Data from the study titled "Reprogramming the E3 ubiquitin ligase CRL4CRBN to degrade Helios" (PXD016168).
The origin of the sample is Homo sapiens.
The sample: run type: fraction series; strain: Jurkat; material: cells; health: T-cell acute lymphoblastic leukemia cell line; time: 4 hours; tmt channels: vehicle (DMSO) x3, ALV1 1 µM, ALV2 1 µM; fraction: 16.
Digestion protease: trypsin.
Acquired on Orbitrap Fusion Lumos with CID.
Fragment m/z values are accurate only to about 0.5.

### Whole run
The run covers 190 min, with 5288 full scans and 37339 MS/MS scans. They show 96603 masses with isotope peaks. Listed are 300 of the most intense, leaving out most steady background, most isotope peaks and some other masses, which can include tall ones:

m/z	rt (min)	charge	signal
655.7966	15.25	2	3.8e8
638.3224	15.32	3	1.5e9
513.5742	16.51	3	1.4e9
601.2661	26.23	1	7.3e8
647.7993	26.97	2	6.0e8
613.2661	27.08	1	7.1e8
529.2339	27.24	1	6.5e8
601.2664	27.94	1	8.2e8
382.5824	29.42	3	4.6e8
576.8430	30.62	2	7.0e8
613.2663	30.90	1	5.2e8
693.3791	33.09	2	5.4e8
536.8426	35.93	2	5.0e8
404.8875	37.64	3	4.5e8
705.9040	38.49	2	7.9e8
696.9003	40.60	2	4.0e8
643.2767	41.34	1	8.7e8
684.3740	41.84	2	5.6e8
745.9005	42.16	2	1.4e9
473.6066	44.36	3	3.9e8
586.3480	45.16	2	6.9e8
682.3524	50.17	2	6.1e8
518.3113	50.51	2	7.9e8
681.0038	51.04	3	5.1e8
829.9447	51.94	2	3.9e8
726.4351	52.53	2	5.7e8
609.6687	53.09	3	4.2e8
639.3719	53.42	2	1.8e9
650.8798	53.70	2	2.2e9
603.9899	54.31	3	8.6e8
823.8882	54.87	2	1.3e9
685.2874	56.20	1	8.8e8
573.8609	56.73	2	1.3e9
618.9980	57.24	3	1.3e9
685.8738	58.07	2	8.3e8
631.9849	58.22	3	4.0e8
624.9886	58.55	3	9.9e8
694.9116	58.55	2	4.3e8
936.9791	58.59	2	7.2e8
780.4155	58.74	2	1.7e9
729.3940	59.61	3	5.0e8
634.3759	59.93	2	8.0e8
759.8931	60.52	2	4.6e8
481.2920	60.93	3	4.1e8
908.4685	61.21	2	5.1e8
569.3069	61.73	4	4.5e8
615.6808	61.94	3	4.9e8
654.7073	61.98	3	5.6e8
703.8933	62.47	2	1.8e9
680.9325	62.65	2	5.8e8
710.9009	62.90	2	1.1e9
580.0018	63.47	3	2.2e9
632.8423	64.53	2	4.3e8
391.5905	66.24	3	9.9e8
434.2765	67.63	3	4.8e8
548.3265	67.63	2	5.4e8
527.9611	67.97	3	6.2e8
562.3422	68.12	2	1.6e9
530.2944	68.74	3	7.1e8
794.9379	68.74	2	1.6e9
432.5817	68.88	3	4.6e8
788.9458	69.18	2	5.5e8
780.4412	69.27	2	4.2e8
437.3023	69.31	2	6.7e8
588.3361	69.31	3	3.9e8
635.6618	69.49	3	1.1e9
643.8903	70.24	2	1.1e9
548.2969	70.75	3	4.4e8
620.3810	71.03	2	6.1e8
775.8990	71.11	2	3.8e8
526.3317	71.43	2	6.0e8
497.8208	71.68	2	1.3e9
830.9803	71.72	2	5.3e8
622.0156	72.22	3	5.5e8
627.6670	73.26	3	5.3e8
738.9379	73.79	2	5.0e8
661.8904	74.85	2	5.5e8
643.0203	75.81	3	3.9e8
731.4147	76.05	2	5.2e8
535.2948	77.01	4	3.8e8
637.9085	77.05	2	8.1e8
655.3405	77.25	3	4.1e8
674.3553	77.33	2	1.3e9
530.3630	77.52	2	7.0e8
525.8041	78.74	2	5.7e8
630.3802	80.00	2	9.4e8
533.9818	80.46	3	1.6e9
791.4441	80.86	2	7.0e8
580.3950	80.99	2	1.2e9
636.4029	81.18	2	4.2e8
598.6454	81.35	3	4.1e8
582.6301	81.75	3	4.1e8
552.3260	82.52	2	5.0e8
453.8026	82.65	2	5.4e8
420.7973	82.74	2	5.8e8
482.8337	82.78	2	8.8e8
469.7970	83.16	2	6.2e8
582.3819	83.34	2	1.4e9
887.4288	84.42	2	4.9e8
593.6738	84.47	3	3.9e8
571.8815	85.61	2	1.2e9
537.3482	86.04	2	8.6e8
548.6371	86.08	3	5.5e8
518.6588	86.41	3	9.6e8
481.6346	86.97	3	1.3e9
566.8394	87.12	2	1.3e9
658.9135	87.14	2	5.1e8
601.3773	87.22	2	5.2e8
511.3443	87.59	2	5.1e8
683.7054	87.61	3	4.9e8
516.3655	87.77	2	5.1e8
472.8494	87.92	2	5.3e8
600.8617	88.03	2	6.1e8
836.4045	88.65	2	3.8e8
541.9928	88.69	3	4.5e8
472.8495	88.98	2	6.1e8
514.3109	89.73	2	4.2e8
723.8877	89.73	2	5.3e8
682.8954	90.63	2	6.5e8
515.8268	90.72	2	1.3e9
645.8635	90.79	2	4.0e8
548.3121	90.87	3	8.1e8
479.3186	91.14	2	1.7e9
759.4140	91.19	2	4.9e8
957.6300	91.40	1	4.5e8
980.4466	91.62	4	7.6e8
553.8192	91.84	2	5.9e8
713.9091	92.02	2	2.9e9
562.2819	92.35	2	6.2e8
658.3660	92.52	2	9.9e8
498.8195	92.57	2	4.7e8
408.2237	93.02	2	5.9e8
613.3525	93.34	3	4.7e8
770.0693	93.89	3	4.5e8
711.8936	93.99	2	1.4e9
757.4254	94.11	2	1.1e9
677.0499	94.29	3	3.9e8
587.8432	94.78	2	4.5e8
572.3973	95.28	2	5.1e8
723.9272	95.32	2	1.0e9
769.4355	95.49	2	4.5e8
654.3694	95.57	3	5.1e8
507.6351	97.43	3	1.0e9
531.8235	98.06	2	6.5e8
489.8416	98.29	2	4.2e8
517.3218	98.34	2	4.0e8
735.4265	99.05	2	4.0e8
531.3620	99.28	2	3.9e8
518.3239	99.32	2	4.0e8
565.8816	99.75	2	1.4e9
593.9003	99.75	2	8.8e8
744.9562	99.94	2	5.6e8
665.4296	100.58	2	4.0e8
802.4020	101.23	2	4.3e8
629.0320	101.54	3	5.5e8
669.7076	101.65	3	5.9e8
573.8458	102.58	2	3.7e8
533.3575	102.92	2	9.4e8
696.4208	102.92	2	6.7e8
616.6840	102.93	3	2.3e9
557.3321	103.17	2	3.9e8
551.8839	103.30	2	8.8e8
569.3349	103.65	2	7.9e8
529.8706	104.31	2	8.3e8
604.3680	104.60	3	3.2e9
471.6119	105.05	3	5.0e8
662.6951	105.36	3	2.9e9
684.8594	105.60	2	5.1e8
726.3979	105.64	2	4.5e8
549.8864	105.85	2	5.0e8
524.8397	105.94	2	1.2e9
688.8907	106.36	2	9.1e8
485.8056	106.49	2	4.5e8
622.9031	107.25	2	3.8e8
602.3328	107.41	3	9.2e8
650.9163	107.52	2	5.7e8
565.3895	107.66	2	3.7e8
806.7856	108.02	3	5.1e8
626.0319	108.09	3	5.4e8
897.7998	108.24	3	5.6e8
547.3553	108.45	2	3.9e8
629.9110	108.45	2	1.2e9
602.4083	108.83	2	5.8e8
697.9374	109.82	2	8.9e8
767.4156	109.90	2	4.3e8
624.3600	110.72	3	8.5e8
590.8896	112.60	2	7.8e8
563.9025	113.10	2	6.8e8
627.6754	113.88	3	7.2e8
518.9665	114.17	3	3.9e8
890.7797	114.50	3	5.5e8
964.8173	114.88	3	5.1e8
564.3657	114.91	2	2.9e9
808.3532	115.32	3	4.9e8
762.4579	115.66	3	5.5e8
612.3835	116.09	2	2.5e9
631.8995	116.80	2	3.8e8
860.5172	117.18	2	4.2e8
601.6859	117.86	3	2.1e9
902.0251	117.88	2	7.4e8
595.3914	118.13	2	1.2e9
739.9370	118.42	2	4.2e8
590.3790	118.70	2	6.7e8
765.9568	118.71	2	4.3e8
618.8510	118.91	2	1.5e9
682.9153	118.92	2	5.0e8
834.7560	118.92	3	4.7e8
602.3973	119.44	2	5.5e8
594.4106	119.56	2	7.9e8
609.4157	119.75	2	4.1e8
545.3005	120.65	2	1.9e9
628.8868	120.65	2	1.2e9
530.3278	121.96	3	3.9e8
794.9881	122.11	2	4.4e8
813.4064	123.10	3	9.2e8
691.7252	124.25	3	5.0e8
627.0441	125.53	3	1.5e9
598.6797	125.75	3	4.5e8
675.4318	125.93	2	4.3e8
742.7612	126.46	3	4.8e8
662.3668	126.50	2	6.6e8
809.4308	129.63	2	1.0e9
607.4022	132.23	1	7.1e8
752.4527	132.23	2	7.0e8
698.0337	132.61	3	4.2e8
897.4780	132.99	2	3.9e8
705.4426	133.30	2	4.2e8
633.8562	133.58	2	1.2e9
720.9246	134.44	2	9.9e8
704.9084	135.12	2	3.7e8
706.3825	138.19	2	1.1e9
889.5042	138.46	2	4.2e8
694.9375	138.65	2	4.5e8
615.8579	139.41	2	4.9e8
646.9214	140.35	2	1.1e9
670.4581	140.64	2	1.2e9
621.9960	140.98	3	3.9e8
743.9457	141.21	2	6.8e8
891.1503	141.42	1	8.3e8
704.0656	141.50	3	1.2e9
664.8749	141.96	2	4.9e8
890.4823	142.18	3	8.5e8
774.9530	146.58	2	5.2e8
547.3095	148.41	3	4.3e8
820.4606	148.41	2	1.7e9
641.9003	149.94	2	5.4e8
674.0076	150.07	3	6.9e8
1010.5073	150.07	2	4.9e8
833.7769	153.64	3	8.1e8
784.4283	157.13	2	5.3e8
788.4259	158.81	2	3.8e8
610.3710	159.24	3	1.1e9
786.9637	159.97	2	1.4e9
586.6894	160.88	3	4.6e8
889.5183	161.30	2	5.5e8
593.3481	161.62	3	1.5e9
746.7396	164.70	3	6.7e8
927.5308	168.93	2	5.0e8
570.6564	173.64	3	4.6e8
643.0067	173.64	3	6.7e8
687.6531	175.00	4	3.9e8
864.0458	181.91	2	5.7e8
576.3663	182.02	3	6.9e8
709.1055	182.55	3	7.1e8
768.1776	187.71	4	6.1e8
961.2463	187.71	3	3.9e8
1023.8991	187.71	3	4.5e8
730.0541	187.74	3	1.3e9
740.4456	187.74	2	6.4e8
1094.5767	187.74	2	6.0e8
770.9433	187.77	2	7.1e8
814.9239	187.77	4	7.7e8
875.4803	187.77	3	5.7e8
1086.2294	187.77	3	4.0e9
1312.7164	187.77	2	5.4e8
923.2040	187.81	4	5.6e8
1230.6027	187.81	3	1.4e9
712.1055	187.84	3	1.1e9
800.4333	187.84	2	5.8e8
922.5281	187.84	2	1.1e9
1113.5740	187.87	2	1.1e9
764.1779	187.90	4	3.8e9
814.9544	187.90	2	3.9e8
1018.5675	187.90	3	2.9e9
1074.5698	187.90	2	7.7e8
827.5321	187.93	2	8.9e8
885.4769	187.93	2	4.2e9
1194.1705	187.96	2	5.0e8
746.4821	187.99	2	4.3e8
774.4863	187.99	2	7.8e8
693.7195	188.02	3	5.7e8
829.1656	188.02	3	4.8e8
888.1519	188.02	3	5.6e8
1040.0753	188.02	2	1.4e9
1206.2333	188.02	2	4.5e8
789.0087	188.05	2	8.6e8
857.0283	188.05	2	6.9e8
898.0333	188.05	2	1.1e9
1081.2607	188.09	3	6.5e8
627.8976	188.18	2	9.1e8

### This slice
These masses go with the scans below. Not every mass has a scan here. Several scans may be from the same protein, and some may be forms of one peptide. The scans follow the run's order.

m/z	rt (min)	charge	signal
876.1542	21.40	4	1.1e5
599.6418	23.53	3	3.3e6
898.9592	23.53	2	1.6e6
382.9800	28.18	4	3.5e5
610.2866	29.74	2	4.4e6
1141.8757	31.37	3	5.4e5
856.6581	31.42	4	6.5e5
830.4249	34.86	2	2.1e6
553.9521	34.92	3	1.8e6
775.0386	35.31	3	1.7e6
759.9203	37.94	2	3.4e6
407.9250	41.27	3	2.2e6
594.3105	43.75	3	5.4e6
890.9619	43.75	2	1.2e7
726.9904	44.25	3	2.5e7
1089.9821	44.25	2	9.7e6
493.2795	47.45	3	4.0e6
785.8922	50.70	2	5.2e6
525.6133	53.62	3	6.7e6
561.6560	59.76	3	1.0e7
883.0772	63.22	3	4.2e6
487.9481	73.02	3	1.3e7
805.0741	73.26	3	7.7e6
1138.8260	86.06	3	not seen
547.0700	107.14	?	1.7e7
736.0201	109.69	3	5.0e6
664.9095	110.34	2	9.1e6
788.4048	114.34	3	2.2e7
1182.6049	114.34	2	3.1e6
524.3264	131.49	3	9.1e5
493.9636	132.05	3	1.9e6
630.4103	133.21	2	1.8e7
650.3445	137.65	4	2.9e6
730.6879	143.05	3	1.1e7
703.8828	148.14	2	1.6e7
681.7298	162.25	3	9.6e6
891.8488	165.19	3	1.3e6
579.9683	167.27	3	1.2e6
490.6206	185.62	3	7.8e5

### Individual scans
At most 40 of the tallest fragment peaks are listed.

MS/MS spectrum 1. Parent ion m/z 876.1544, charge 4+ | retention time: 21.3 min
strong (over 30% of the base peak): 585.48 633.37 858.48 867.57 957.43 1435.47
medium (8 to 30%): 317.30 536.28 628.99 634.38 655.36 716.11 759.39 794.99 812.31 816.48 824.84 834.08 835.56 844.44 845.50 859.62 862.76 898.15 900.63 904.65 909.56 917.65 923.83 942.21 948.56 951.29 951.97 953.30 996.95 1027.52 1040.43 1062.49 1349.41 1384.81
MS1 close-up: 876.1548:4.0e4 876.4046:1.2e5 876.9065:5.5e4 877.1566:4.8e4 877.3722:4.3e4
Assignments:
| m/z | ion |
|---|---|
| 317.30 | y3++ |
| 536.28 | y2 |
| 585.48 | b10++ |
| 628.99 | b11++ |
| 633.37 | y3 |
| 634.38 | y3 M+1 |
| 655.36 | b4 |
| 716.11 | b13++ |
| 759.39 | b14++ |
| 794.99 | b15++ |
| 812.31 | b6-NH3 |
| 900.63 | b17-H2O++ |
| 909.56 | b17++ |
| 948.56 | y16-H2O++ |
| 953.30 | b18++ |
| 957.43 | y16++ |
| 996.95 | b19++ |
| 1027.52 | y18-H2O++ |
| 1040.43 | b20++ |
| 1349.41 | b26++ |
| 1384.81 | b27++ |
| 1435.47 | b28++ |
Peptide matches:
  (+229.16)-HSSNSSSGPVSSSSATQSSSSDVDSDATPC(+57.02)K(+229.16)	near certain, 99%

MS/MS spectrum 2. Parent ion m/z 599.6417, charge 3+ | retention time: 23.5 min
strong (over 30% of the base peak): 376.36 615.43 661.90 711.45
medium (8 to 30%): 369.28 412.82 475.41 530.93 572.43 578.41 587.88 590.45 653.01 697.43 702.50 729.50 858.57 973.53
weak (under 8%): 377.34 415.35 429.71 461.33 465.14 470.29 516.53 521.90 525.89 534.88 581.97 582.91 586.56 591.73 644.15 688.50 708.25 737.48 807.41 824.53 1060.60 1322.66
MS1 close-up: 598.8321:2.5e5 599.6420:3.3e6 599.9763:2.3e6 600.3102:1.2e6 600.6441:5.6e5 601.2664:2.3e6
Assignments:
| m/z | ion |
|---|---|
| 369.28 | y4++ |
| 376.36 | y1 |
| 377.34 | y1 M+1 |
| 412.82 | y5++ |
| 415.35 | b2 |
| 429.71 | b6++ |
| 461.33 | y6-H2O++ |
| 470.29 | y6++ |
| 475.41 | y2 |
| 516.53 | b3 |
| 521.90 | b8-H2O++ |
| 525.89 | y7-H2O++ |
| 530.93 | b8++ |
| 534.88 | y7++ |
| 572.43 | y3-H2O |
| 582.91 | y8-H2O++ |
| 590.45 | y3 |
| 591.73 | y8++ |
| 615.43 | b4 |
| 653.01 | b10-H2O++ |
| 661.90 | b10++ |
| 702.50 | b11-H2O++ |
| 711.45 | b11++ |
| 729.50 | b5 |
| 737.48 | y4 |
| 807.41 | y5-NH3 |
| 824.53 | y5 |
| 858.57 | b6 |
| 973.53 | b7 |
| 1060.60 | b8 |
| 1322.66 | b10 |
Peptide matches:
  (+229.16)-GQTVNEDSM(+15.99)DVK(+229.16)	near certain, 99%

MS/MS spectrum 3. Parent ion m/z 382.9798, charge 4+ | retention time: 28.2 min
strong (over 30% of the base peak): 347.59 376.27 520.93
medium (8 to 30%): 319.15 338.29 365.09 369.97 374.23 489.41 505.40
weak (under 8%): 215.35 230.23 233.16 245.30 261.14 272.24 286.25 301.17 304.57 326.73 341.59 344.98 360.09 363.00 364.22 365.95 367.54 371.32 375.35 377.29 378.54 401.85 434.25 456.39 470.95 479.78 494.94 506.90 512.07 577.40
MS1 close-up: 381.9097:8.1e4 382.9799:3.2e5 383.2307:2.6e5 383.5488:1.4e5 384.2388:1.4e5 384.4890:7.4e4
Assignments:
| m/z | ion |
|---|---|
| 347.59 | b7+++ |
| 376.27 | y1 |
| 377.29 | y1 M+1 |
| 434.25 | b2 |
| 489.41 | y2 |
| 520.93 | b7++ |
Peptide matches:
  (+229.16)-GFHRPSELK(+229.16)	likely, 65%
  (+229.16)-GFRHPSELK(+229.16)	long shot, 5%
  something unlisted	long shot, 30%
Different peptides fit this precursor.

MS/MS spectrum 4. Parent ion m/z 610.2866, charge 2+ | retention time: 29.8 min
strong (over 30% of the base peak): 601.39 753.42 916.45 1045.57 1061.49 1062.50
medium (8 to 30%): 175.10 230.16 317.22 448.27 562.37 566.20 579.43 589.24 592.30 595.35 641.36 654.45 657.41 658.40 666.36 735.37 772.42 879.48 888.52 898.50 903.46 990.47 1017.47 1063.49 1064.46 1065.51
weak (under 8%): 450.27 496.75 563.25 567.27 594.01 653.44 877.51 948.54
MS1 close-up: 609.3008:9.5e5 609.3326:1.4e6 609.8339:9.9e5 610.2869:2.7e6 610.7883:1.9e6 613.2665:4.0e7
Assignments:
| m/z | ion |
|---|---|
| 175.10 | y1 |
| 317.22 | b1 |
| 448.27 | b2 |
| 450.27 | y3-NH3 |
| 579.43 | b3 |
| 601.39 | precursor-H2O++ |
| 641.36 | y5 |
| 666.36 | b4 |
| 735.37 | b5-H2O |
| 753.42 | b5 |
| 772.42 | y6 |
| 888.52 | a6 |
| 898.50 | b6-H2O |
| 903.46 | y7 |
| 916.45 | b6 |
| 1045.57 | b7 |
Peptide matches:
  (+229.16)-SMMSSYER	near certain, 99%

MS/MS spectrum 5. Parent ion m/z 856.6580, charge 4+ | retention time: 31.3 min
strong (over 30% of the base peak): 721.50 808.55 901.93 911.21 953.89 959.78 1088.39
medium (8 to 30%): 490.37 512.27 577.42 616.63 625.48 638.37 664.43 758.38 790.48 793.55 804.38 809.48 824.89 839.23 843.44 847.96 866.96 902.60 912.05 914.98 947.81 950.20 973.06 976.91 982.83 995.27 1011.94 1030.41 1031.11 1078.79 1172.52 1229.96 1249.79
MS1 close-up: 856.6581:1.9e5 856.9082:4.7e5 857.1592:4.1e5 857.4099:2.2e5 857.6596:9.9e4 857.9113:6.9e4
Assignments:
| m/z | ion |
|---|---|
| 490.37 | y2 |
| 577.42 | y3 |
| 625.48 | y11++ |
| 664.43 | y4 |
| 721.50 | y5 |
| 790.48 | b18++ or y6-H2O |
| 808.55 | y6 |
| 809.48 | y6 M+1 |
| 911.21 | b21++ |
| 959.78 | b22++ or y29+++ |
| 995.27 | b23++ |
| 1030.41 | b24++ |
| 1088.39 | b25++ |
| 1229.96 | b28++ |
| 1249.79 | y11 |
Peptide matches:
  AGSSASSPPSASSSPHPSAAVPAADPADSASGSSNK(+229.16)	very likely, 90%

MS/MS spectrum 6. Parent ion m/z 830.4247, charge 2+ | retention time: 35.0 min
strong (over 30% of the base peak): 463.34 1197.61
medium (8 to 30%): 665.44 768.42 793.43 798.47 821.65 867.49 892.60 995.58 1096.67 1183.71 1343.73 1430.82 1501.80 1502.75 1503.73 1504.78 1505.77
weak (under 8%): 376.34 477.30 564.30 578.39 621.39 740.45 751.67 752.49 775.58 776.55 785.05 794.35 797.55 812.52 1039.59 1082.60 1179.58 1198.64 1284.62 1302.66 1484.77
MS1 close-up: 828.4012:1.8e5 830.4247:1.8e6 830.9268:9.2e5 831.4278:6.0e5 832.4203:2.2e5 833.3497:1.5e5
Assignments:
| m/z | ion |
|---|---|
| 376.34 | y1 |
| 463.34 | y2 |
| 477.30 | b2 |
| 564.30 | b3 |
| 578.39 | y3 |
| 621.39 | b4 |
| 665.44 | y4 |
| 740.45 | a5 |
| 768.42 | b5 |
| 775.58 | y5-H2O |
| 776.55 | y5-NH3 |
| 793.43 | y5 |
| 794.35 | y5 M+1 |
| 821.65 | precursor-H2O++ |
| 867.49 | b6 |
| 892.60 | y6 |
| 995.58 | b7 |
| 1039.59 | y7 |
| 1082.60 | b8 |
| 1096.67 | y8 |
| 1179.58 | b9-H2O |
| 1183.71 | y9 |
| 1197.61 | b9 |
| 1198.64 | b9 M+1 |
| 1284.62 | b10 |
| 1343.73 | y10 |
Peptide matches:
  (+229.16)-SC(+57.02)SGFVQSDSK(+229.16)	near certain, 99%

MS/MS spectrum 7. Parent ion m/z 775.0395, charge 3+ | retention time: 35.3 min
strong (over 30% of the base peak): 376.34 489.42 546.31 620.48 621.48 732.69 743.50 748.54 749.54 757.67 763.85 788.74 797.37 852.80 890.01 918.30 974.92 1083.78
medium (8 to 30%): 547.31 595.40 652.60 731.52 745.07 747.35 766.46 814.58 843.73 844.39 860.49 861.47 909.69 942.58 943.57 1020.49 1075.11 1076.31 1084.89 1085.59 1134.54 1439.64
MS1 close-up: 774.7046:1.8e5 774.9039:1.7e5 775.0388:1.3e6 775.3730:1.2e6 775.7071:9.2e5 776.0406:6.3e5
Assignments:
| m/z | ion |
|---|---|
| 376.34 | y1 |
| 489.42 | y2 |
| 546.31 | b3 |
| 547.31 | b3 M+1 |
| 595.40 | y8++ |
| 620.48 | y3 |
| 621.48 | y3 M+1 |
| 652.60 | y9++ |
| 731.52 | y4-NH3 |
| 732.69 | y10++ |
| 747.35 | b5 |
| 748.54 | y4 |
| 749.54 | y4 M+1 |
| 788.74 | b12++ or y11++ |
| 852.80 | b13++ |
| 860.49 | b6 |
| 918.30 | b14++ |
| 942.58 | y6 |
| 1020.49 | b7 |
| 1085.59 | y7-NH3 |
| 1134.54 | b8 |
Peptide matches:
  (+229.16)-NSDSNLC(+57.02)NSC(+57.02)GHQMLK(+229.16)	near certain, 99%

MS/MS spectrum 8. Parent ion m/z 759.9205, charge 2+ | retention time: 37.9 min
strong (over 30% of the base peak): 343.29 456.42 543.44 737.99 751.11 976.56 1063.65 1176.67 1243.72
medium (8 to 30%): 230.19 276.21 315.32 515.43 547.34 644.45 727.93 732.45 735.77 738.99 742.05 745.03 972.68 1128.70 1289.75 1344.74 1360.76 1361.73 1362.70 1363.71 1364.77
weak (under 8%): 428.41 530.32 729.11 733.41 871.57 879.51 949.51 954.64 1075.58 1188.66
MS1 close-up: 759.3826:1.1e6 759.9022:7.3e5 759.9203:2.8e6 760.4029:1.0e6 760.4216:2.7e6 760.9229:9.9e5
Assignments:
| m/z | ion |
|---|---|
| 276.21 | y2 |
| 315.32 | a1 |
| 343.29 | b1 |
| 428.41 | a2 |
| 456.42 | b2 |
| 515.43 | a3 |
| 530.32 | y5-NH3 |
| 543.44 | b3 |
| 547.34 | y5 |
| 751.11 | precursor-H2O++ |
| 871.57 | b7 |
| 879.51 | y9 |
| 954.64 | b8-H2O |
| 972.68 | b8 |
| 976.56 | y10 |
| 1063.65 | y11 |
| 1128.70 | a10 |
| 1176.67 | y12 |
| 1243.72 | b11 |
| 1344.74 | b12 |
Peptide matches:
  (+229.16)-IISPGSSTPSSTR	near certain, 99%

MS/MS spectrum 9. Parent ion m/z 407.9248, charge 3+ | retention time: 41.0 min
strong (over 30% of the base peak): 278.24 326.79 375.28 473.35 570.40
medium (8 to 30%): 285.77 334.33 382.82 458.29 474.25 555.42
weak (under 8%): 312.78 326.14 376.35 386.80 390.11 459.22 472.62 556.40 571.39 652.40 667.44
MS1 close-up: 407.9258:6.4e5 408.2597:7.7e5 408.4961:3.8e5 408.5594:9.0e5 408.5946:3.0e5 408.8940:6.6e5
Assignments:
| m/z | ion |
|---|---|
| 278.24 | b3++ |
| 285.77 | y3++ |
| 326.79 | b4++ |
| 334.33 | y4++ |
| 375.28 | b5++ |
| 382.82 | y5++ |
| 458.29 | b2 |
| 459.22 | b2 M+1 |
| 473.35 | y2 |
| 474.25 | y2 M+1 |
| 555.42 | b3 |
| 556.40 | b3 M+1 |
| 570.40 | y3 |
| 571.39 | y3 M+1 |
| 652.40 | b4 |
| 667.44 | y4 |
Peptide matches:
  (+229.16)-EVPPPPK(+229.16)	near certain, 99%

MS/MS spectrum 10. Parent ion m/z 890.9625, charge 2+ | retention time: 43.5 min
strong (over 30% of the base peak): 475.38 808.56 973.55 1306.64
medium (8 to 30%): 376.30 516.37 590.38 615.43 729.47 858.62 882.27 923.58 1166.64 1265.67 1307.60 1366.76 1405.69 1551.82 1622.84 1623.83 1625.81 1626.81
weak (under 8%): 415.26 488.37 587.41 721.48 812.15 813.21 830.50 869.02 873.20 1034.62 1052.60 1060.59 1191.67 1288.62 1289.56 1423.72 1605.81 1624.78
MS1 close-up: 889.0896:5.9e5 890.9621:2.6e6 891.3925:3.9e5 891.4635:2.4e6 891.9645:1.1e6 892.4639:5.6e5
Against scan 2, this peptide measures about 15.99 Da lighter. Shared peaks include scan 2's b4, b5, b6, b7, b8, y1, y2 and y3. Moved by the same mass: that scan's b10 to 1306.64, y4 to 721.48, y5 to 808.56.
Assignments:
| m/z | ion |
|---|---|
| 376.30 | y1 |
| 415.26 | b2 |
| 475.38 | y2 |
| 488.37 | a3 |
| 516.37 | b3 |
| 587.41 | a4 |
| 590.38 | y3 |
| 615.43 | b4 |
| 721.48 | y4 |
| 729.47 | b5 |
| 808.56 | y5 |
| 830.50 | a6 |
| 858.62 | b6 |
| 882.27 | precursor-H2O++ |
| 923.58 | y6 |
| 973.55 | b7 |
| 1034.62 | y7-H2O |
| 1052.60 | y7 |
| 1060.59 | b8 |
| 1166.64 | y8 |
| 1191.67 | b9 |
| 1265.67 | y9 |
| 1288.62 | b10-H2O |
| 1289.56 | b10-NH3 |
| 1306.64 | b10 |
| 1307.60 | b10 M+1 |
| 1366.76 | y10 |
| 1405.69 | b11 |
Peptide matches:
  (+229.16)-GQTVNEDSMDVK(+229.16)	near certain, 99%

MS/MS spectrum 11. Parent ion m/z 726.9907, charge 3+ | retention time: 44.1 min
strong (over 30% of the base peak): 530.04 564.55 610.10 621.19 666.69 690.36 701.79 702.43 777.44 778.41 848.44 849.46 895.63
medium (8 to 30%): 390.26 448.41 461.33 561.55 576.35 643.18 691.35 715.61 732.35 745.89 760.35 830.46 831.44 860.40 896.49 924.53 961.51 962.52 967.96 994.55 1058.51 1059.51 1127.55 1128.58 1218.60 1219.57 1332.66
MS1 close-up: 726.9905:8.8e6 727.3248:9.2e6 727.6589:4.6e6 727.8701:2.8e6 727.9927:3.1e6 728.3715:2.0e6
Assignments:
| m/z | ion |
|---|---|
| 390.26 | y4 |
| 448.41 | b6++ |
| 461.33 | y5 |
| 530.04 | b7++ |
| 561.55 | y11++ |
| 576.35 | y6 |
| 643.18 | y12++ |
| 666.69 | b9++ |
| 690.36 | y7 |
| 691.35 | y7 M+1 |
| 701.79 | b10++ |
| 715.61 | y13-H2O++ |
| 732.35 | b5 |
| 760.35 | y8-NH3 |
| 777.44 | y8 |
| 778.41 | y8 M+1 |
| 830.46 | y9-H2O |
| 831.44 | y9-NH3 |
| 848.44 | y9 |
| 895.63 | b14++ |
| 961.51 | y10 |
| 962.52 | y10 M+1 |
| 1058.51 | b7 |
| 1218.60 | b8 |
Peptide matches:
  (+229.16)-DDSGQYYC(+57.02)IASNDAGSAR	near certain, 99%

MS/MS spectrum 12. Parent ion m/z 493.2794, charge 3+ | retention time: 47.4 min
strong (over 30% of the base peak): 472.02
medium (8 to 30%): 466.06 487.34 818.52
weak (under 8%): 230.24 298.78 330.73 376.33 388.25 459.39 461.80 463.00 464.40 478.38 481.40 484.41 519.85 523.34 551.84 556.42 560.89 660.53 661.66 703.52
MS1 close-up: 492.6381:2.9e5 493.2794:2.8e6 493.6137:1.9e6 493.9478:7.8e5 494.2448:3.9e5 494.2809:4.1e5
Assignments:
| m/z | ion |
|---|---|
| 330.73 | y3++ |
| 376.33 | y1 |
| 478.38 | b7++ |
| 487.34 | precursor-H2O+++ |
| 523.34 | y2 |
| 551.84 | b8++ |
| 556.42 | b4 |
| 660.53 | y3 |
| 661.66 | y3 M+1 |
| 703.52 | b5 |
| 818.52 | b6 |
Peptide matches:
  (+229.16)-VGVAFDHM(+15.99)K(+229.16)	near certain, 99%

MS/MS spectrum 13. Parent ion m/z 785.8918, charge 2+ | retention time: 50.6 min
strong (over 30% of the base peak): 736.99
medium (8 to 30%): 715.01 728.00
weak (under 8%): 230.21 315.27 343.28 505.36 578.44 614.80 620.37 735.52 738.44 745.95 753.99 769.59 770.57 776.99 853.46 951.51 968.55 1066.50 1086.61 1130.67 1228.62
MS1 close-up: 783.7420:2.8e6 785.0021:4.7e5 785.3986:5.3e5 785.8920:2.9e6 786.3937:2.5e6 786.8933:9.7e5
Assignments:
| m/z | ion |
|---|---|
| 315.27 | a1 |
| 343.28 | b1 |
| 505.36 | y2 |
| 620.37 | y3 |
| 736.99 | precursor-H3PO4++ |
| 738.44 | b5-H3PO4 |
| 776.99 | precursor-H2O++ |
| 853.46 | b6-H3PO4 |
| 951.51 | b6 |
| 968.55 | b7-H3PO4 |
| 1066.50 | b7 |
| 1130.67 | y8-H3PO4 |
| 1228.62 | y8 |
Peptide matches:
  (+229.16)-LPQTS(+79.97)DDEK(+229.16)	likely, 65%
  (+229.16)-LPQT(+79.97)SDDEK(+229.16)	long shot, 30%
Localization is not certain.

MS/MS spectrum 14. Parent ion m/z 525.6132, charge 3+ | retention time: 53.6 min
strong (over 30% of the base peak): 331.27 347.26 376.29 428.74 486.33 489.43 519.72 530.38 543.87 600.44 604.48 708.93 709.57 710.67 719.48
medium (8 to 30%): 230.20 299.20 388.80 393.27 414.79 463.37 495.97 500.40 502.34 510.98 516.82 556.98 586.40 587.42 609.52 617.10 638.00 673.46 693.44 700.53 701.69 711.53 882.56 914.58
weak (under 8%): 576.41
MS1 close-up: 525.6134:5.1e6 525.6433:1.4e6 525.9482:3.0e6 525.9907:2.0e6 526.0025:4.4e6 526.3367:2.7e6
Assignments:
| m/z | ion |
|---|---|
| 347.26 | b3++ |
| 376.29 | y1 |
| 393.27 | b1 |
| 428.74 | b4++ |
| 486.33 | b5++ |
| 489.43 | y2 |
| 502.34 | a2 |
| 519.72 | precursor-H2O+++ |
| 530.38 | b2 |
| 543.87 | b6++ |
| 586.40 | y3-H2O |
| 600.44 | b7++ |
| 604.48 | y3 |
| 693.44 | b3 |
| 719.48 | y4 |
| 882.56 | y5 |
Peptide matches:
  (+229.16)-YHYYDDLK(+229.16)	near certain, 99%

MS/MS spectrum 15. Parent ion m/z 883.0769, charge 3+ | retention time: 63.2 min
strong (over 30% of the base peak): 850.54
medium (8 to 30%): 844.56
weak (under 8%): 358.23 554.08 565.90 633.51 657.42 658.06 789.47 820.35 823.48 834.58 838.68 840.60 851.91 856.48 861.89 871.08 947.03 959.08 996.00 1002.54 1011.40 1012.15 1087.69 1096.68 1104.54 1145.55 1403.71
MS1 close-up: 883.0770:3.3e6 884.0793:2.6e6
Assignments:
| m/z | ion |
|---|---|
| 657.42 | b4 |
| 789.47 | y5-H3PO4 |
| 850.54 | precursor-H3PO4+++ |
| 947.03 | y15-H3PO4++ |
| 996.00 | y15++ |
| 1002.54 | y6 |
| 1096.68 | y18-H3PO4++ |
| 1145.55 | y18++ |
Peptide matches:
  (+229.16)-QPSDGMERPSSLMDSS(+79.97)QEK(+229.16)	toss-up, 60%
  (+229.16)-QPSDGMERPSSLMDS(+79.97)SQEK(+229.16)	long shot, 35%
Localization is not certain.

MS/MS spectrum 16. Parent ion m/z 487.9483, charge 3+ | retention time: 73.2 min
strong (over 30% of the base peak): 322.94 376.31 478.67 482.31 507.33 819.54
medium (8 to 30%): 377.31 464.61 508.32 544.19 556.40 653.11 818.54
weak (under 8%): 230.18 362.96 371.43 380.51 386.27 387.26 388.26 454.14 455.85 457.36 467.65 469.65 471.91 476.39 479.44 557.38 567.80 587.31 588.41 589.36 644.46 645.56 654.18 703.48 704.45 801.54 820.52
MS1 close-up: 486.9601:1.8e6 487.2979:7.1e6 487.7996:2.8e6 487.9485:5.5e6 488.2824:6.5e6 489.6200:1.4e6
Compared with scan 12, this peptide measures about 15.99 Da lighter. Recurring here: scan 12's b4, b5, b6, b7++ and y1. Moved by the same mass, divided by the ion's charge: scan 12's b8++ to 544.19, y2 to 507.33, y3 to 644.46, y3++ to 322.94.
Assignments:
| m/z | ion |
|---|---|
| 322.94 | y3++ |
| 376.31 | y1 |
| 377.31 | y1 M+1 |
| 386.27 | b2 |
| 457.36 | a3 |
| 478.67 | b7++ |
| 482.31 | precursor-H2O+++ |
| 507.33 | y2 |
| 544.19 | b8++ |
| 556.40 | b4 |
| 644.46 | y3 |
| 703.48 | b5 |
| 818.54 | b6 |
Peptide matches:
  (+229.16)-VGVAFDHMK(+229.16)	near certain, 99%

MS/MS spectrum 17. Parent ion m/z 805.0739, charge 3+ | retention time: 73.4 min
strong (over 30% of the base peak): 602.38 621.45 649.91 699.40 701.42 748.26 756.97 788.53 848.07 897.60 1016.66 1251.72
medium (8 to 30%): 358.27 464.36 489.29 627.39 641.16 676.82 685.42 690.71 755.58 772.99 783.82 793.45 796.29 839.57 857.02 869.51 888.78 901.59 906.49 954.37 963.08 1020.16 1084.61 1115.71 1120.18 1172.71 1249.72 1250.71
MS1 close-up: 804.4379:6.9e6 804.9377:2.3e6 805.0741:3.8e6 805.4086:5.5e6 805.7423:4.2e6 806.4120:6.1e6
Assignments:
| m/z | ion |
|---|---|
| 358.27 | y3-NH3 |
| 464.36 | b2 |
| 489.29 | y4 |
| 602.38 | y5 |
| 621.45 | b10++ |
| 627.39 | b3 |
| 649.91 | b11++ |
| 699.40 | b12++ |
| 701.42 | y6 |
| 755.58 | b4 |
| 756.97 | b13++ |
| 772.99 | y16++ |
| 788.53 | y7 |
| 848.07 | b15-H2O++ |
| 857.02 | b15++ |
| 869.51 | b5 |
| 897.60 | b16-H2O++ |
| 901.59 | y8 |
| 906.49 | b16++ |
| 963.08 | b17++ |
| 1016.66 | y9 |
| 1020.16 | b18++ |
| 1084.61 | b19++ |
| 1115.71 | y10 |
| 1120.18 | b20++ |
| 1172.71 | y11 |
Peptide matches:
  (+229.16)-PHYQNSGGGNGVDLSVLNEAR	near certain, 99%

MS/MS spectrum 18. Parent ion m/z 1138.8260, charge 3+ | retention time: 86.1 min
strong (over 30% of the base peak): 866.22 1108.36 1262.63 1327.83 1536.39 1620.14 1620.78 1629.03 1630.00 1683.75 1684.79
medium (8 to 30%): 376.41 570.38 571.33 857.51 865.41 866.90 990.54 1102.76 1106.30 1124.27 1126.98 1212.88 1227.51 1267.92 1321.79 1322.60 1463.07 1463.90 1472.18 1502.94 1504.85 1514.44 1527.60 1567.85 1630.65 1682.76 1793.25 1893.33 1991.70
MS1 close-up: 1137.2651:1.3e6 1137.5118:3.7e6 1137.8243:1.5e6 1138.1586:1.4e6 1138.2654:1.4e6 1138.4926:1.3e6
Assignments:
| m/z | ion |
|---|---|
| 865.41 | y16++ |
| 990.54 | b6 |
| 1322.60 | a9 |
| 1567.85 | b11 |
| 1682.76 | b12 |
Peptide matches:
  (+229.16)-LEQC(+57.02)MVC(+57.02)TVC(+57.02)GDC(+57.02)TGYGASC(+57.02)VSSGRPDR at M+3	toss-up, 60%
  something unlisted	toss-up, 40%

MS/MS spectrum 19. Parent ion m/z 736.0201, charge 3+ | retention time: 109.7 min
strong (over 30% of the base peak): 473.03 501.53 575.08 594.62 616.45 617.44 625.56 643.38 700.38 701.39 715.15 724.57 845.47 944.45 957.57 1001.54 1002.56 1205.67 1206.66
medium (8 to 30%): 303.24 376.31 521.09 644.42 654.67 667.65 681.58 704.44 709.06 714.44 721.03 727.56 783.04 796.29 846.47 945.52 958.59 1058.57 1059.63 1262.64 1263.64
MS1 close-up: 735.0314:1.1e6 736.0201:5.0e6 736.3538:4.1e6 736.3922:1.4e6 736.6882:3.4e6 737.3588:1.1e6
Assignments:
| m/z | ion |
|---|---|
| 303.24 | y2 |
| 473.03 | y8++ |
| 501.53 | y9++ |
| 575.08 | y10++ |
| 594.62 | b8-H2O++ |
| 616.45 | b3 |
| 617.44 | b3 M+1 |
| 625.56 | y11++ |
| 643.38 | y5 |
| 644.42 | y5 M+1 |
| 700.38 | y6 |
| 796.29 | y14++ |
| 944.45 | y8 |
| 945.52 | y8 M+1 |
| 957.57 | b6 |
| 1001.54 | y9 |
| 1058.57 | b7 |
| 1205.67 | b8 |
| 1262.64 | b9 |
Peptide matches:
  (+229.16)-TVWPDETM(+15.99)GPFGPQDQR	near certain, 99%

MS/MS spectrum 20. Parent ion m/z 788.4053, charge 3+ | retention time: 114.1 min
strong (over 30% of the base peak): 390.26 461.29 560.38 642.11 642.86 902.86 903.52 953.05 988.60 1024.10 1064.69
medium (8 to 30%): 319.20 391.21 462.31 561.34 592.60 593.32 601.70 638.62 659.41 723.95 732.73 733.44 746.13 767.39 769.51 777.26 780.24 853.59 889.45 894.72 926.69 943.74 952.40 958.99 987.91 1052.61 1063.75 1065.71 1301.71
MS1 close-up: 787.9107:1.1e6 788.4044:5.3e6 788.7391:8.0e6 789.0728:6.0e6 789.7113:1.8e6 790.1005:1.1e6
Assignments:
| m/z | ion |
|---|---|
| 319.20 | y3 |
| 390.26 | y4 |
| 391.21 | y4 M+1 |
| 461.29 | y5 |
| 560.38 | y6 |
| 592.60 | b11-H2O++ |
| 601.70 | b11++ |
| 642.11 | b12-H2O++ |
| 659.41 | y7 |
| 732.73 | b13++ |
| 769.51 | y8-H2O |
| 889.45 | b8 |
| 902.86 | b16++ |
| 952.40 | b17++ |
| 987.91 | b18++ |
| 1063.75 | y10 |
Peptide matches:
  (+229.16)-GPSGC(+57.02)SGGPNTVYLQVVAAGSR	very likely, 90%

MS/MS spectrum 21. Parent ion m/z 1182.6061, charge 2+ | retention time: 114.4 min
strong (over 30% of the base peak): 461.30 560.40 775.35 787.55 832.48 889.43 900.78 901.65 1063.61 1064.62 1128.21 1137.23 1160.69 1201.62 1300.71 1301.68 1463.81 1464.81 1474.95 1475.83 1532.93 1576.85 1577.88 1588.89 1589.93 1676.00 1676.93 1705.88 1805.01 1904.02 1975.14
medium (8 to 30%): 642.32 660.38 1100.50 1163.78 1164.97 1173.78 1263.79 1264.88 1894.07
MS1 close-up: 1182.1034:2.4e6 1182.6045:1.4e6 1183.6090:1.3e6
Assignments:
| m/z | ion |
|---|---|
| 461.30 | y5 |
| 560.40 | y6 |
| 642.32 | y7-NH3 |
| 660.38 | a5 |
| 775.35 | b6 |
| 787.55 | y8 |
| 832.48 | b7 |
| 889.43 | b8 |
| 900.78 | y9 |
| 1063.61 | y10 |
| 1100.50 | b10 |
| 1201.62 | b11 |
| 1263.79 | y12 |
| 1300.71 | b12 |
| 1463.81 | b13 |
| 1474.95 | y14 |
| 1576.85 | b14 |
| 1577.88 | b14 M+1 |
| 1588.89 | y16 |
| 1676.00 | y17 |
Peptide matches:
  (+229.16)-GPSGC(+57.02)SGGPNTVYLQVVAAGSR at M+1	very likely, 85%
  (+229.16)-GPSGC(+57.02)SGGPNTVYLQ(+0.98)VVAAGSR	long shot, 15%
The extra dalton could be deamidation or an isotope peak.

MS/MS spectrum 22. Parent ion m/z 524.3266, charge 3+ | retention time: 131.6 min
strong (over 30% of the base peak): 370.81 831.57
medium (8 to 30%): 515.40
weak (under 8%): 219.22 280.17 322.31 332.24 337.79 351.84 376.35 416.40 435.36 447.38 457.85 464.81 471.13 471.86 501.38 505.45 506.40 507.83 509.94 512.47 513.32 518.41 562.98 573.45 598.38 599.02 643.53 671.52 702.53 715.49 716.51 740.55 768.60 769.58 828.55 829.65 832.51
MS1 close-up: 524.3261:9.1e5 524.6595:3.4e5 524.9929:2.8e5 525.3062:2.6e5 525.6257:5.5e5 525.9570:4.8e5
Assignments:
| m/z | ion |
|---|---|
| 322.31 | y4++ |
| 370.81 | y5++ |
| 376.35 | y1 |
| 416.40 | b5++ |
| 435.36 | y6++ |
| 447.38 | y2 |
| 464.81 | b6++ |
| 513.32 | b7++ |
| 562.98 | b8++ |
| 598.38 | b9++ |
| 643.53 | y4 |
| 702.53 | b4 |
| 740.55 | y5 |
| 831.57 | b5 |
| 832.51 | b5 M+1 |
Peptide matches:
  (+229.16)-IM(+15.99)LVEPPVAK(+229.16)	near certain, 99%

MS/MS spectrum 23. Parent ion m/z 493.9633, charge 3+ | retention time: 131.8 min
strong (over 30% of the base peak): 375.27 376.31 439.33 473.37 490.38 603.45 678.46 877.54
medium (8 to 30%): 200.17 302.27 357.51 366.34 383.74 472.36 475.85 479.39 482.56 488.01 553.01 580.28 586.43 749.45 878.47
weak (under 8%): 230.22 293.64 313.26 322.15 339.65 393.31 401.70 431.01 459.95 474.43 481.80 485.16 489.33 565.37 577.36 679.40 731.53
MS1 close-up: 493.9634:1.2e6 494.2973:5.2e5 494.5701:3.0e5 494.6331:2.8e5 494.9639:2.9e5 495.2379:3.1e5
Assignments:
| m/z | ion |
|---|---|
| 302.27 | y3++ |
| 339.65 | b4++ |
| 366.34 | y4++ or b5-H2O++ |
| 375.27 | b5++ |
| 376.31 | y1 |
| 401.70 | y5++ |
| 439.33 | b6++ |
| 472.36 | y2-H2O |
| 473.37 | y2-NH3 |
| 474.43 | y2-NH3 M+1 |
| 488.01 | precursor-H2O+++ |
| 490.38 | y2 |
| 553.01 | b8++ |
| 565.37 | b3 |
| 586.43 | y3-NH3 |
| 603.45 | y3 |
| 678.46 | b4 |
| 679.40 | b4 M+1 |
| 731.53 | y4 |
| 749.45 | b5 |
| 877.54 | b6 |
| 878.47 | b6 M+1 |
Peptide matches:
  (+229.16)-GMFLAQINK(+229.16)	near certain, 99%

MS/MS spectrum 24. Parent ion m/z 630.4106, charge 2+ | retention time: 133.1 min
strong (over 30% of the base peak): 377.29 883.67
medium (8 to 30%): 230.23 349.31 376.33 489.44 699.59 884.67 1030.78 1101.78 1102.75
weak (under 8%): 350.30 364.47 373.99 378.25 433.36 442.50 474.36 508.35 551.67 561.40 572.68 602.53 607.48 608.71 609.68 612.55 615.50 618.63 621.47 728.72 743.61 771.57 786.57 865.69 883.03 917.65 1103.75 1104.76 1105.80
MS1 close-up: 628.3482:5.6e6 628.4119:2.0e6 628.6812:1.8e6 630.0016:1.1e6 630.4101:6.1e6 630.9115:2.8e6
Assignments:
| m/z | ion |
|---|---|
| 349.31 | a1 |
| 376.33 | y1 |
| 377.29 | b1 |
| 378.25 | b1 M+1 |
| 474.36 | b2 |
| 489.44 | y2 |
| 561.40 | b3 |
| 602.53 | y3 |
| 621.47 | precursor-H2O++ |
| 699.59 | y4 |
| 771.57 | b5 |
| 786.57 | y5 |
| 865.69 | y6-H2O |
| 883.67 | y6 |
Peptide matches:
  (+229.16)-FPSPILK(+229.16)	near certain, 99%

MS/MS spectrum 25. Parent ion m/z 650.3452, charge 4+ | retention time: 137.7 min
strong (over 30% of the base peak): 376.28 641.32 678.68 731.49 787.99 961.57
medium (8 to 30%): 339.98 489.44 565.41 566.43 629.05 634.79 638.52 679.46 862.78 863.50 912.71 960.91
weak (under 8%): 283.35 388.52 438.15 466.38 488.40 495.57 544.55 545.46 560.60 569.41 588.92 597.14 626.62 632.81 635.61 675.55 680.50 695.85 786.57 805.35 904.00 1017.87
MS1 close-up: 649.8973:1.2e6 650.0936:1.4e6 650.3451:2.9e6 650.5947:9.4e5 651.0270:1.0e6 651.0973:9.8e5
Assignments:
| m/z | ion |
|---|---|
| 283.35 | b3++ |
| 339.98 | b4++ |
| 376.28 | y6++ |
| 388.52 | b5++ |
| 466.38 | b2 |
| 495.57 | b7++ |
| 565.41 | b3 |
| 566.43 | b3 M+1 |
| 588.92 | y10++ |
| 678.68 | y18+++ or b4 |
| 862.78 | y15++ |
| 960.91 | y17++ |
Peptide matches:
  (+229.16)-HVVLPVDDDSDLNVVASFDRR at M+1	very likely, 85%
  something unlisted	long shot, 15%

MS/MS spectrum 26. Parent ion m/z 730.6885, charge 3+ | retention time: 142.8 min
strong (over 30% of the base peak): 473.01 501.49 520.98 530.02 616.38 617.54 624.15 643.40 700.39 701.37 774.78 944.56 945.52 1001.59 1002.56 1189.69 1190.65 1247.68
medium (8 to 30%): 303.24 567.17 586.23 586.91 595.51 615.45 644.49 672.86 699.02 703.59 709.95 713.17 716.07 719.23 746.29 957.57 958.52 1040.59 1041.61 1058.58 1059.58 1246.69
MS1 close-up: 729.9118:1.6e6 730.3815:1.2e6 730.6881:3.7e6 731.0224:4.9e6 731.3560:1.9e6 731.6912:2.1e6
Compared with scan 19, this peptide measures about 15.99 Da lighter. The peaks in common include scan 19's b6, b7, y2, y5, y6, y8++, y9 and y9++. Shifted by that mass, divided by the ion's charge: scan 19's b8 to 1189.69, b9 to 1246.69, y10++ to 567.17.
Assignments:
| m/z | ion |
|---|---|
| 303.24 | y2 |
| 473.01 | y8++ |
| 501.49 | y9++ |
| 530.02 | b7++ |
| 567.17 | y10++ |
| 595.51 | b8++ |
| 616.38 | b3 |
| 624.15 | b9++ |
| 643.40 | y5 |
| 644.49 | y5 M+1 |
| 700.39 | y6 |
| 701.37 | y6 M+1 |
| 746.29 | b11++ |
| 774.78 | b12++ |
| 944.56 | y8 or b15++ |
| 957.57 | b6 |
| 958.52 | b6 M+1 |
| 1001.59 | y9 |
| 1040.59 | b7-H2O |
| 1041.61 | b7-H2O M+1 |
| 1058.58 | b7 |
| 1189.69 | b8 |
| 1246.69 | b9 |
Peptide matches:
  (+229.16)-TVWPDETMGPFGPQDQR	near certain, 99%

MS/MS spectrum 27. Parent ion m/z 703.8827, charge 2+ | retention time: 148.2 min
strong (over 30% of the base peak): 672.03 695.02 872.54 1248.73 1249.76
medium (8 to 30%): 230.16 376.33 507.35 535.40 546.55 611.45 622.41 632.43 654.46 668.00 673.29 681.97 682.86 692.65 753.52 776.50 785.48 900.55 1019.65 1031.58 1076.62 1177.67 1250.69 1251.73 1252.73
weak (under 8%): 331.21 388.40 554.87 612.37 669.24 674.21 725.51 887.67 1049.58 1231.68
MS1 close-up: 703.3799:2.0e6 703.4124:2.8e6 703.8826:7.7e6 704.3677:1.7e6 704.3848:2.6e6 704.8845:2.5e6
Assignments:
| m/z | ion |
|---|---|
| 331.21 | b1 |
| 376.33 | y1 |
| 388.40 | b2 |
| 507.35 | y2 or a3 |
| 535.40 | b3 |
| 622.41 | b4 |
| 654.46 | y3 |
| 695.02 | precursor-H2O++ |
| 725.51 | a5 |
| 753.52 | b5 |
| 785.48 | y4 |
| 872.54 | y5 |
| 900.55 | b6 |
| 1019.65 | y6 |
| 1031.58 | b7 |
| 1076.62 | y7 |
Peptide matches:
  (+229.16)-TGFSMFMK(+229.16)	near certain, 99%

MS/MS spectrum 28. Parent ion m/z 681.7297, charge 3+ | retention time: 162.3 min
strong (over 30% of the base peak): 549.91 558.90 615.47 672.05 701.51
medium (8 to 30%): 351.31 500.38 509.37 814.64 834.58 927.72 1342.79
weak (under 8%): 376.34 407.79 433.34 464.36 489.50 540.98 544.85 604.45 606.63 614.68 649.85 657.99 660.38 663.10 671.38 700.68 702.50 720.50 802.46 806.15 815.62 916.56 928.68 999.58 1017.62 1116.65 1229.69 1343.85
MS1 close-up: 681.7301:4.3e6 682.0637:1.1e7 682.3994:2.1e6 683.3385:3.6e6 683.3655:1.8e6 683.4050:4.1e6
Assignments:
| m/z | ion |
|---|---|
| 351.31 | y4++ |
| 376.34 | y1 |
| 407.79 | y5++ |
| 464.36 | y6++ |
| 489.50 | y2 |
| 500.38 | b7-H2O++ |
| 509.37 | b7++ |
| 549.91 | b8-H2O++ |
| 558.90 | b8++ |
| 604.45 | y3 |
| 606.63 | b9-H2O++ |
| 615.47 | b9++ |
| 663.10 | b10-H2O++ |
| 672.05 | b10++ |
| 701.51 | y4 |
| 702.50 | y4 M+1 |
| 802.46 | b5 |
| 814.64 | y5 |
| 815.62 | y5 M+1 |
| 834.58 | b13++ |
| 916.56 | b6 |
| 927.72 | y6 |
| 928.68 | y6 M+1 |
| 1017.62 | b7 |
| 1116.65 | b8 |
| 1229.69 | b9 |
| 1342.79 | b10 |
| 1343.85 | b10 M+1 |
Peptide matches:
  (+229.16)-SENLENTVIIPDIK(+229.16)	near certain, 99%

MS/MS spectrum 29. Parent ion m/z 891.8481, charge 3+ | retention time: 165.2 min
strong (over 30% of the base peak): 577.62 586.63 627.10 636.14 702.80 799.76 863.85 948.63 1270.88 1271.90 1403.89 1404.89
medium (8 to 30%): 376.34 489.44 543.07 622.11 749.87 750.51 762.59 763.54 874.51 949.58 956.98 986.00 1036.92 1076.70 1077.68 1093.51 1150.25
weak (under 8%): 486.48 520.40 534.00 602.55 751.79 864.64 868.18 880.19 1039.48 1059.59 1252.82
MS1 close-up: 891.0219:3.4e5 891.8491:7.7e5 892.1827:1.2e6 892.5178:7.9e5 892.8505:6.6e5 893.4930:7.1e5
Assignments:
| m/z | ion |
|---|---|
| 376.34 | y1 |
| 486.48 | b5++ |
| 489.44 | y2 |
| 543.07 | b6++ |
| 586.63 | b7++ |
| 602.55 | y3 |
| 636.14 | b8++ |
| 702.80 | y10++ |
| 749.87 | b10++ |
| 762.59 | y4 |
| 763.54 | y4 M+1 |
| 799.76 | b11++ |
| 863.85 | b12++ |
| 874.51 | y5-NH3 |
| 948.63 | y6 |
| 949.58 | y6 M+1 |
| 956.98 | b14++ |
| 1036.92 | b15++ |
| 1059.59 | y7-NH3 |
| 1076.70 | y7 |
| 1077.68 | y7 M+1 |
| 1093.51 | b16++ |
| 1252.82 | b8-H2O |
| 1270.88 | b8 |
| 1271.90 | b8 M+1 |
| 1403.89 | y10 |
Peptide matches:
  (+229.16)-K(+229.16)EGPTLSVPMVQGEC(+57.02)LLK(+229.16)	near certain, 99%

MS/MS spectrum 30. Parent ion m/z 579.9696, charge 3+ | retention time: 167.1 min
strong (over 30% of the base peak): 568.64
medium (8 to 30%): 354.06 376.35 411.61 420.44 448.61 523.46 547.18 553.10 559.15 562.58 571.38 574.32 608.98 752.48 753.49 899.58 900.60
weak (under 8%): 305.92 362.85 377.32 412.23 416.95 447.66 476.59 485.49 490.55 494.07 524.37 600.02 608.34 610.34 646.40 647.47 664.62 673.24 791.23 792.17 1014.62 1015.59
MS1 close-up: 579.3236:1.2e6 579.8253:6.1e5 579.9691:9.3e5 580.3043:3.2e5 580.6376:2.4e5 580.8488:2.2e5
Assignments:
| m/z | ion |
|---|---|
| 305.92 | y3++ |
| 362.85 | y4++ |
| 376.35 | y1 |
| 420.44 | y5++ |
| 494.07 | y6++ |
| 523.46 | y2 |
| 524.37 | b2 |
| 574.32 | precursor-H2O+++ |
| 610.34 | y3 |
| 752.48 | b4 |
| 899.58 | b5 |
| 1014.62 | b6 |
Peptide matches:
  (+229.16)-FFEVFDNSM(+15.99)K(+229.16)	near certain, 99%

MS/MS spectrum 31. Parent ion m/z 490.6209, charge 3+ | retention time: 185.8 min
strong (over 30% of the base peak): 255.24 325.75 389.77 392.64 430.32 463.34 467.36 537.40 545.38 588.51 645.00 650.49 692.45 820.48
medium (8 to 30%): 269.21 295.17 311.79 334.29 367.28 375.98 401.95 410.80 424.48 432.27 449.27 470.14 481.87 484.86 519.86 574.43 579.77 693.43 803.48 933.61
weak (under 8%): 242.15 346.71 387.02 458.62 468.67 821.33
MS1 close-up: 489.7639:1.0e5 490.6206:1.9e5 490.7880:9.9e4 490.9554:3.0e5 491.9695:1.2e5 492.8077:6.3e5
Assignments:
| m/z | ion |
|---|---|
| 269.21 | b3++ |
| 295.17 | y2 |
| 325.75 | b4++ |
| 346.71 | y5++ |
| 367.28 | b1 |
| 389.77 | b5++ |
| 392.64 | b8+++ |
| 410.80 | y6++ |
| 430.32 | b9+++ |
| 432.27 | y3 |
| 463.34 | b6++ |
| 467.36 | y7++ |
| 484.86 | precursor-H2O+++ |
| 519.86 | b7++ |
| 537.40 | b3 |
| 545.38 | y4 |
| 588.51 | b8++ |
| 645.00 | b9++ |
| 650.49 | b4 |
| 692.45 | y5 |
| 693.43 | y5 M+1 |
| 803.48 | y6-NH3 |
| 820.48 | y6 |
| 821.33 | y6 M+1 |
| 933.61 | y7 |
Peptide matches:
  (+229.16)-HGILQFLHIY	near certain, 99%

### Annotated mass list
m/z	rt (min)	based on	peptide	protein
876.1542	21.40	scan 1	(+229.16)-HSSNSSSGPVSSSSATQSSSSDVDSDATPC(+57.02)K(+229.16)	TENT4B (or a close relative)
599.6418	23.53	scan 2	(+229.16)-GQTVNEDSM(+15.99)DVK(+229.16)	SCML2
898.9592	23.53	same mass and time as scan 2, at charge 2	(+229.16)-GQTVNEDSM(+15.99)DVK(+229.16)	SCML2
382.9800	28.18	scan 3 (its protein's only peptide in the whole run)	(+229.16)-GFHRPSELK(+229.16) (uncertain)	ZFY (or a close relative), if the peptide is right (rests on one peptide)
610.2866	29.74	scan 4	(+229.16)-SMMSSYER	SON
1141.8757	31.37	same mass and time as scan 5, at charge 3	AGSSASSPPSASSSPHPSAAVPAADPADSASGSSNK(+229.16)	TENT4B (or a close relative)
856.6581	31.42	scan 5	AGSSASSPPSASSSPHPSAAVPAADPADSASGSSNK(+229.16)	TENT4B (or a close relative)
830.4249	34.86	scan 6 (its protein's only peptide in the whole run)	(+229.16)-SC(+57.02)SGFVQSDSK(+229.16)	MBD4 (rests on one peptide)
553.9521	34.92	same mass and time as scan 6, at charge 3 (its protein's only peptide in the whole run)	(+229.16)-SC(+57.02)SGFVQSDSK(+229.16)	MBD4 (rests on one peptide)
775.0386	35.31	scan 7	(+229.16)-NSDSNLC(+57.02)NSC(+57.02)GHQMLK(+229.16)	PDE3B
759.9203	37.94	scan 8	(+229.16)-IISPGSSTPSSTR	RPRD2
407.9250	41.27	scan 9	(+229.16)-EVPPPPK(+229.16)	SON (or a close relative)
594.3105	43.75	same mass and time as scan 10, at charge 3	(+229.16)-GQTVNEDSMDVK(+229.16)	SCML2
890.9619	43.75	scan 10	(+229.16)-GQTVNEDSMDVK(+229.16)	SCML2
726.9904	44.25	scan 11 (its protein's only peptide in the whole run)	(+229.16)-DDSGQYYC(+57.02)IASNDAGSAR	JAM3 (rests on one peptide)
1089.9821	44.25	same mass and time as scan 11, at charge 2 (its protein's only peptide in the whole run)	(+229.16)-DDSGQYYC(+57.02)IASNDAGSAR	JAM3 (rests on one peptide)
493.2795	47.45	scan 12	(+229.16)-VGVAFDHM(+15.99)K(+229.16)	ELAC2
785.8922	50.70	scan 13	(+229.16)-LPQTS(+79.97)DDEK(+229.16) (site uncertain)	SLIRP
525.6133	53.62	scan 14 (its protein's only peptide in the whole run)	(+229.16)-YHYYDDLK(+229.16)	ST8SIA4 (rests on one peptide)
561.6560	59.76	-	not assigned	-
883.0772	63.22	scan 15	(+229.16)-QPSDGMERPSSLMDSS(+79.97)QEK(+229.16) (site uncertain)	RPRD2
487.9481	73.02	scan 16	(+229.16)-VGVAFDHMK(+229.16)	ELAC2
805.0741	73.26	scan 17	(+229.16)-PHYQNSGGGNGVDLSVLNEAR	PDE3B
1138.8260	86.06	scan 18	(+229.16)-LEQC(+57.02)MVC(+57.02)TVC(+57.02)GDC(+57.02)TGYGASC(+57.02)VSSGRPDR at M+3 (uncertain)	MYCBP2, if the peptide is right
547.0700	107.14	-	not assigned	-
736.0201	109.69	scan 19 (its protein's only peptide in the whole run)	(+229.16)-TVWPDETM(+15.99)GPFGPQDQR	MMADHC (rests on one peptide)
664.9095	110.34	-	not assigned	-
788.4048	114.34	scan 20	(+229.16)-GPSGC(+57.02)SGGPNTVYLQVVAAGSR	ELAC2
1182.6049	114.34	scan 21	(+229.16)-GPSGC(+57.02)SGGPNTVYLQVVAAGSR at M+1	ELAC2
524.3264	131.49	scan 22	(+229.16)-IM(+15.99)LVEPPVAK(+229.16)	SON
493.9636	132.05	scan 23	(+229.16)-GMFLAQINK(+229.16)	TRRAP
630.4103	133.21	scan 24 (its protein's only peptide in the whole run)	(+229.16)-FPSPILK(+229.16)	RBBP5 (rests on one peptide)
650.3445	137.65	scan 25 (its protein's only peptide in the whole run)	(+229.16)-HVVLPVDDDSDLNVVASFDRR at M+1	RBBP5 (rests on one peptide)
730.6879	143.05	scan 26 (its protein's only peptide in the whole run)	(+229.16)-TVWPDETMGPFGPQDQR	MMADHC (rests on one peptide)
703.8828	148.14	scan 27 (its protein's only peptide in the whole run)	(+229.16)-TGFSMFMK(+229.16)	SCFD2 (rests on one peptide)
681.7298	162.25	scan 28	(+229.16)-SENLENTVIIPDIK(+229.16)	MYCBP2
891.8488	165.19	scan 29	(+229.16)-K(+229.16)EGPTLSVPMVQGEC(+57.02)LLK(+229.16)	ELAC2
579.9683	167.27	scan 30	(+229.16)-FFEVFDNSM(+15.99)K(+229.16)	TRRAP
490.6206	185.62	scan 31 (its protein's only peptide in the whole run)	(+229.16)-HGILQFLHIY	GCLC (rests on one peptide)

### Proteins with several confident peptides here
- Scans 1 and 5: 2 peptides of Isoform 3 of Terminal nucleotidyltransferase 4B (TENT4B, Q8NDF8-3). These scans cover residues 43-78 and 484-514 of its 585 residues. Each could also come from a close relative.
- Scans 4, 9 and 22: 3 peptides of Protein SON (SON, P18583). These scans cover residues 289-298, 1008-1015 and 1707-1713 of its 2426 residues. 1 of the peptides could also come from a close relative.
- Scans 7 and 17: 2 peptides of cGMP-inhibited 3',5'-cyclic phosphodiesterase 3B (PDE3B, Q13370). These scans cover residues 340-360 and 570-585 of its 1112 residues.
- Scans 8 and 15: 2 peptides of Regulation of nuclear pre-mRNA domain-containing protein 2 (RPRD2, Q5VT52). These scans cover residues 756-768 and 802-820 of its 1461 residues.
- Scans 12, 16, 20, 21 and 29: 3 peptides of Zinc phosphodiesterase ELAC protein 2 (ELAC2, Q9BQ52). These scans cover residues 47-68, 407-424 and 743-751 of its 826 residues.
- Scans 23 and 30: 2 peptides of Transformation/transcription domain-associated protein (TRRAP, Q9Y4A5). These scans cover residues 2458-2467 and 3126-3134 of its 3859 residues.
- Scans 24 and 25: 2 peptides of Retinoblastoma-binding protein 5 (RBBP5, Q15291). These scans cover residues 106-112 and 142-162 of its 538 residues.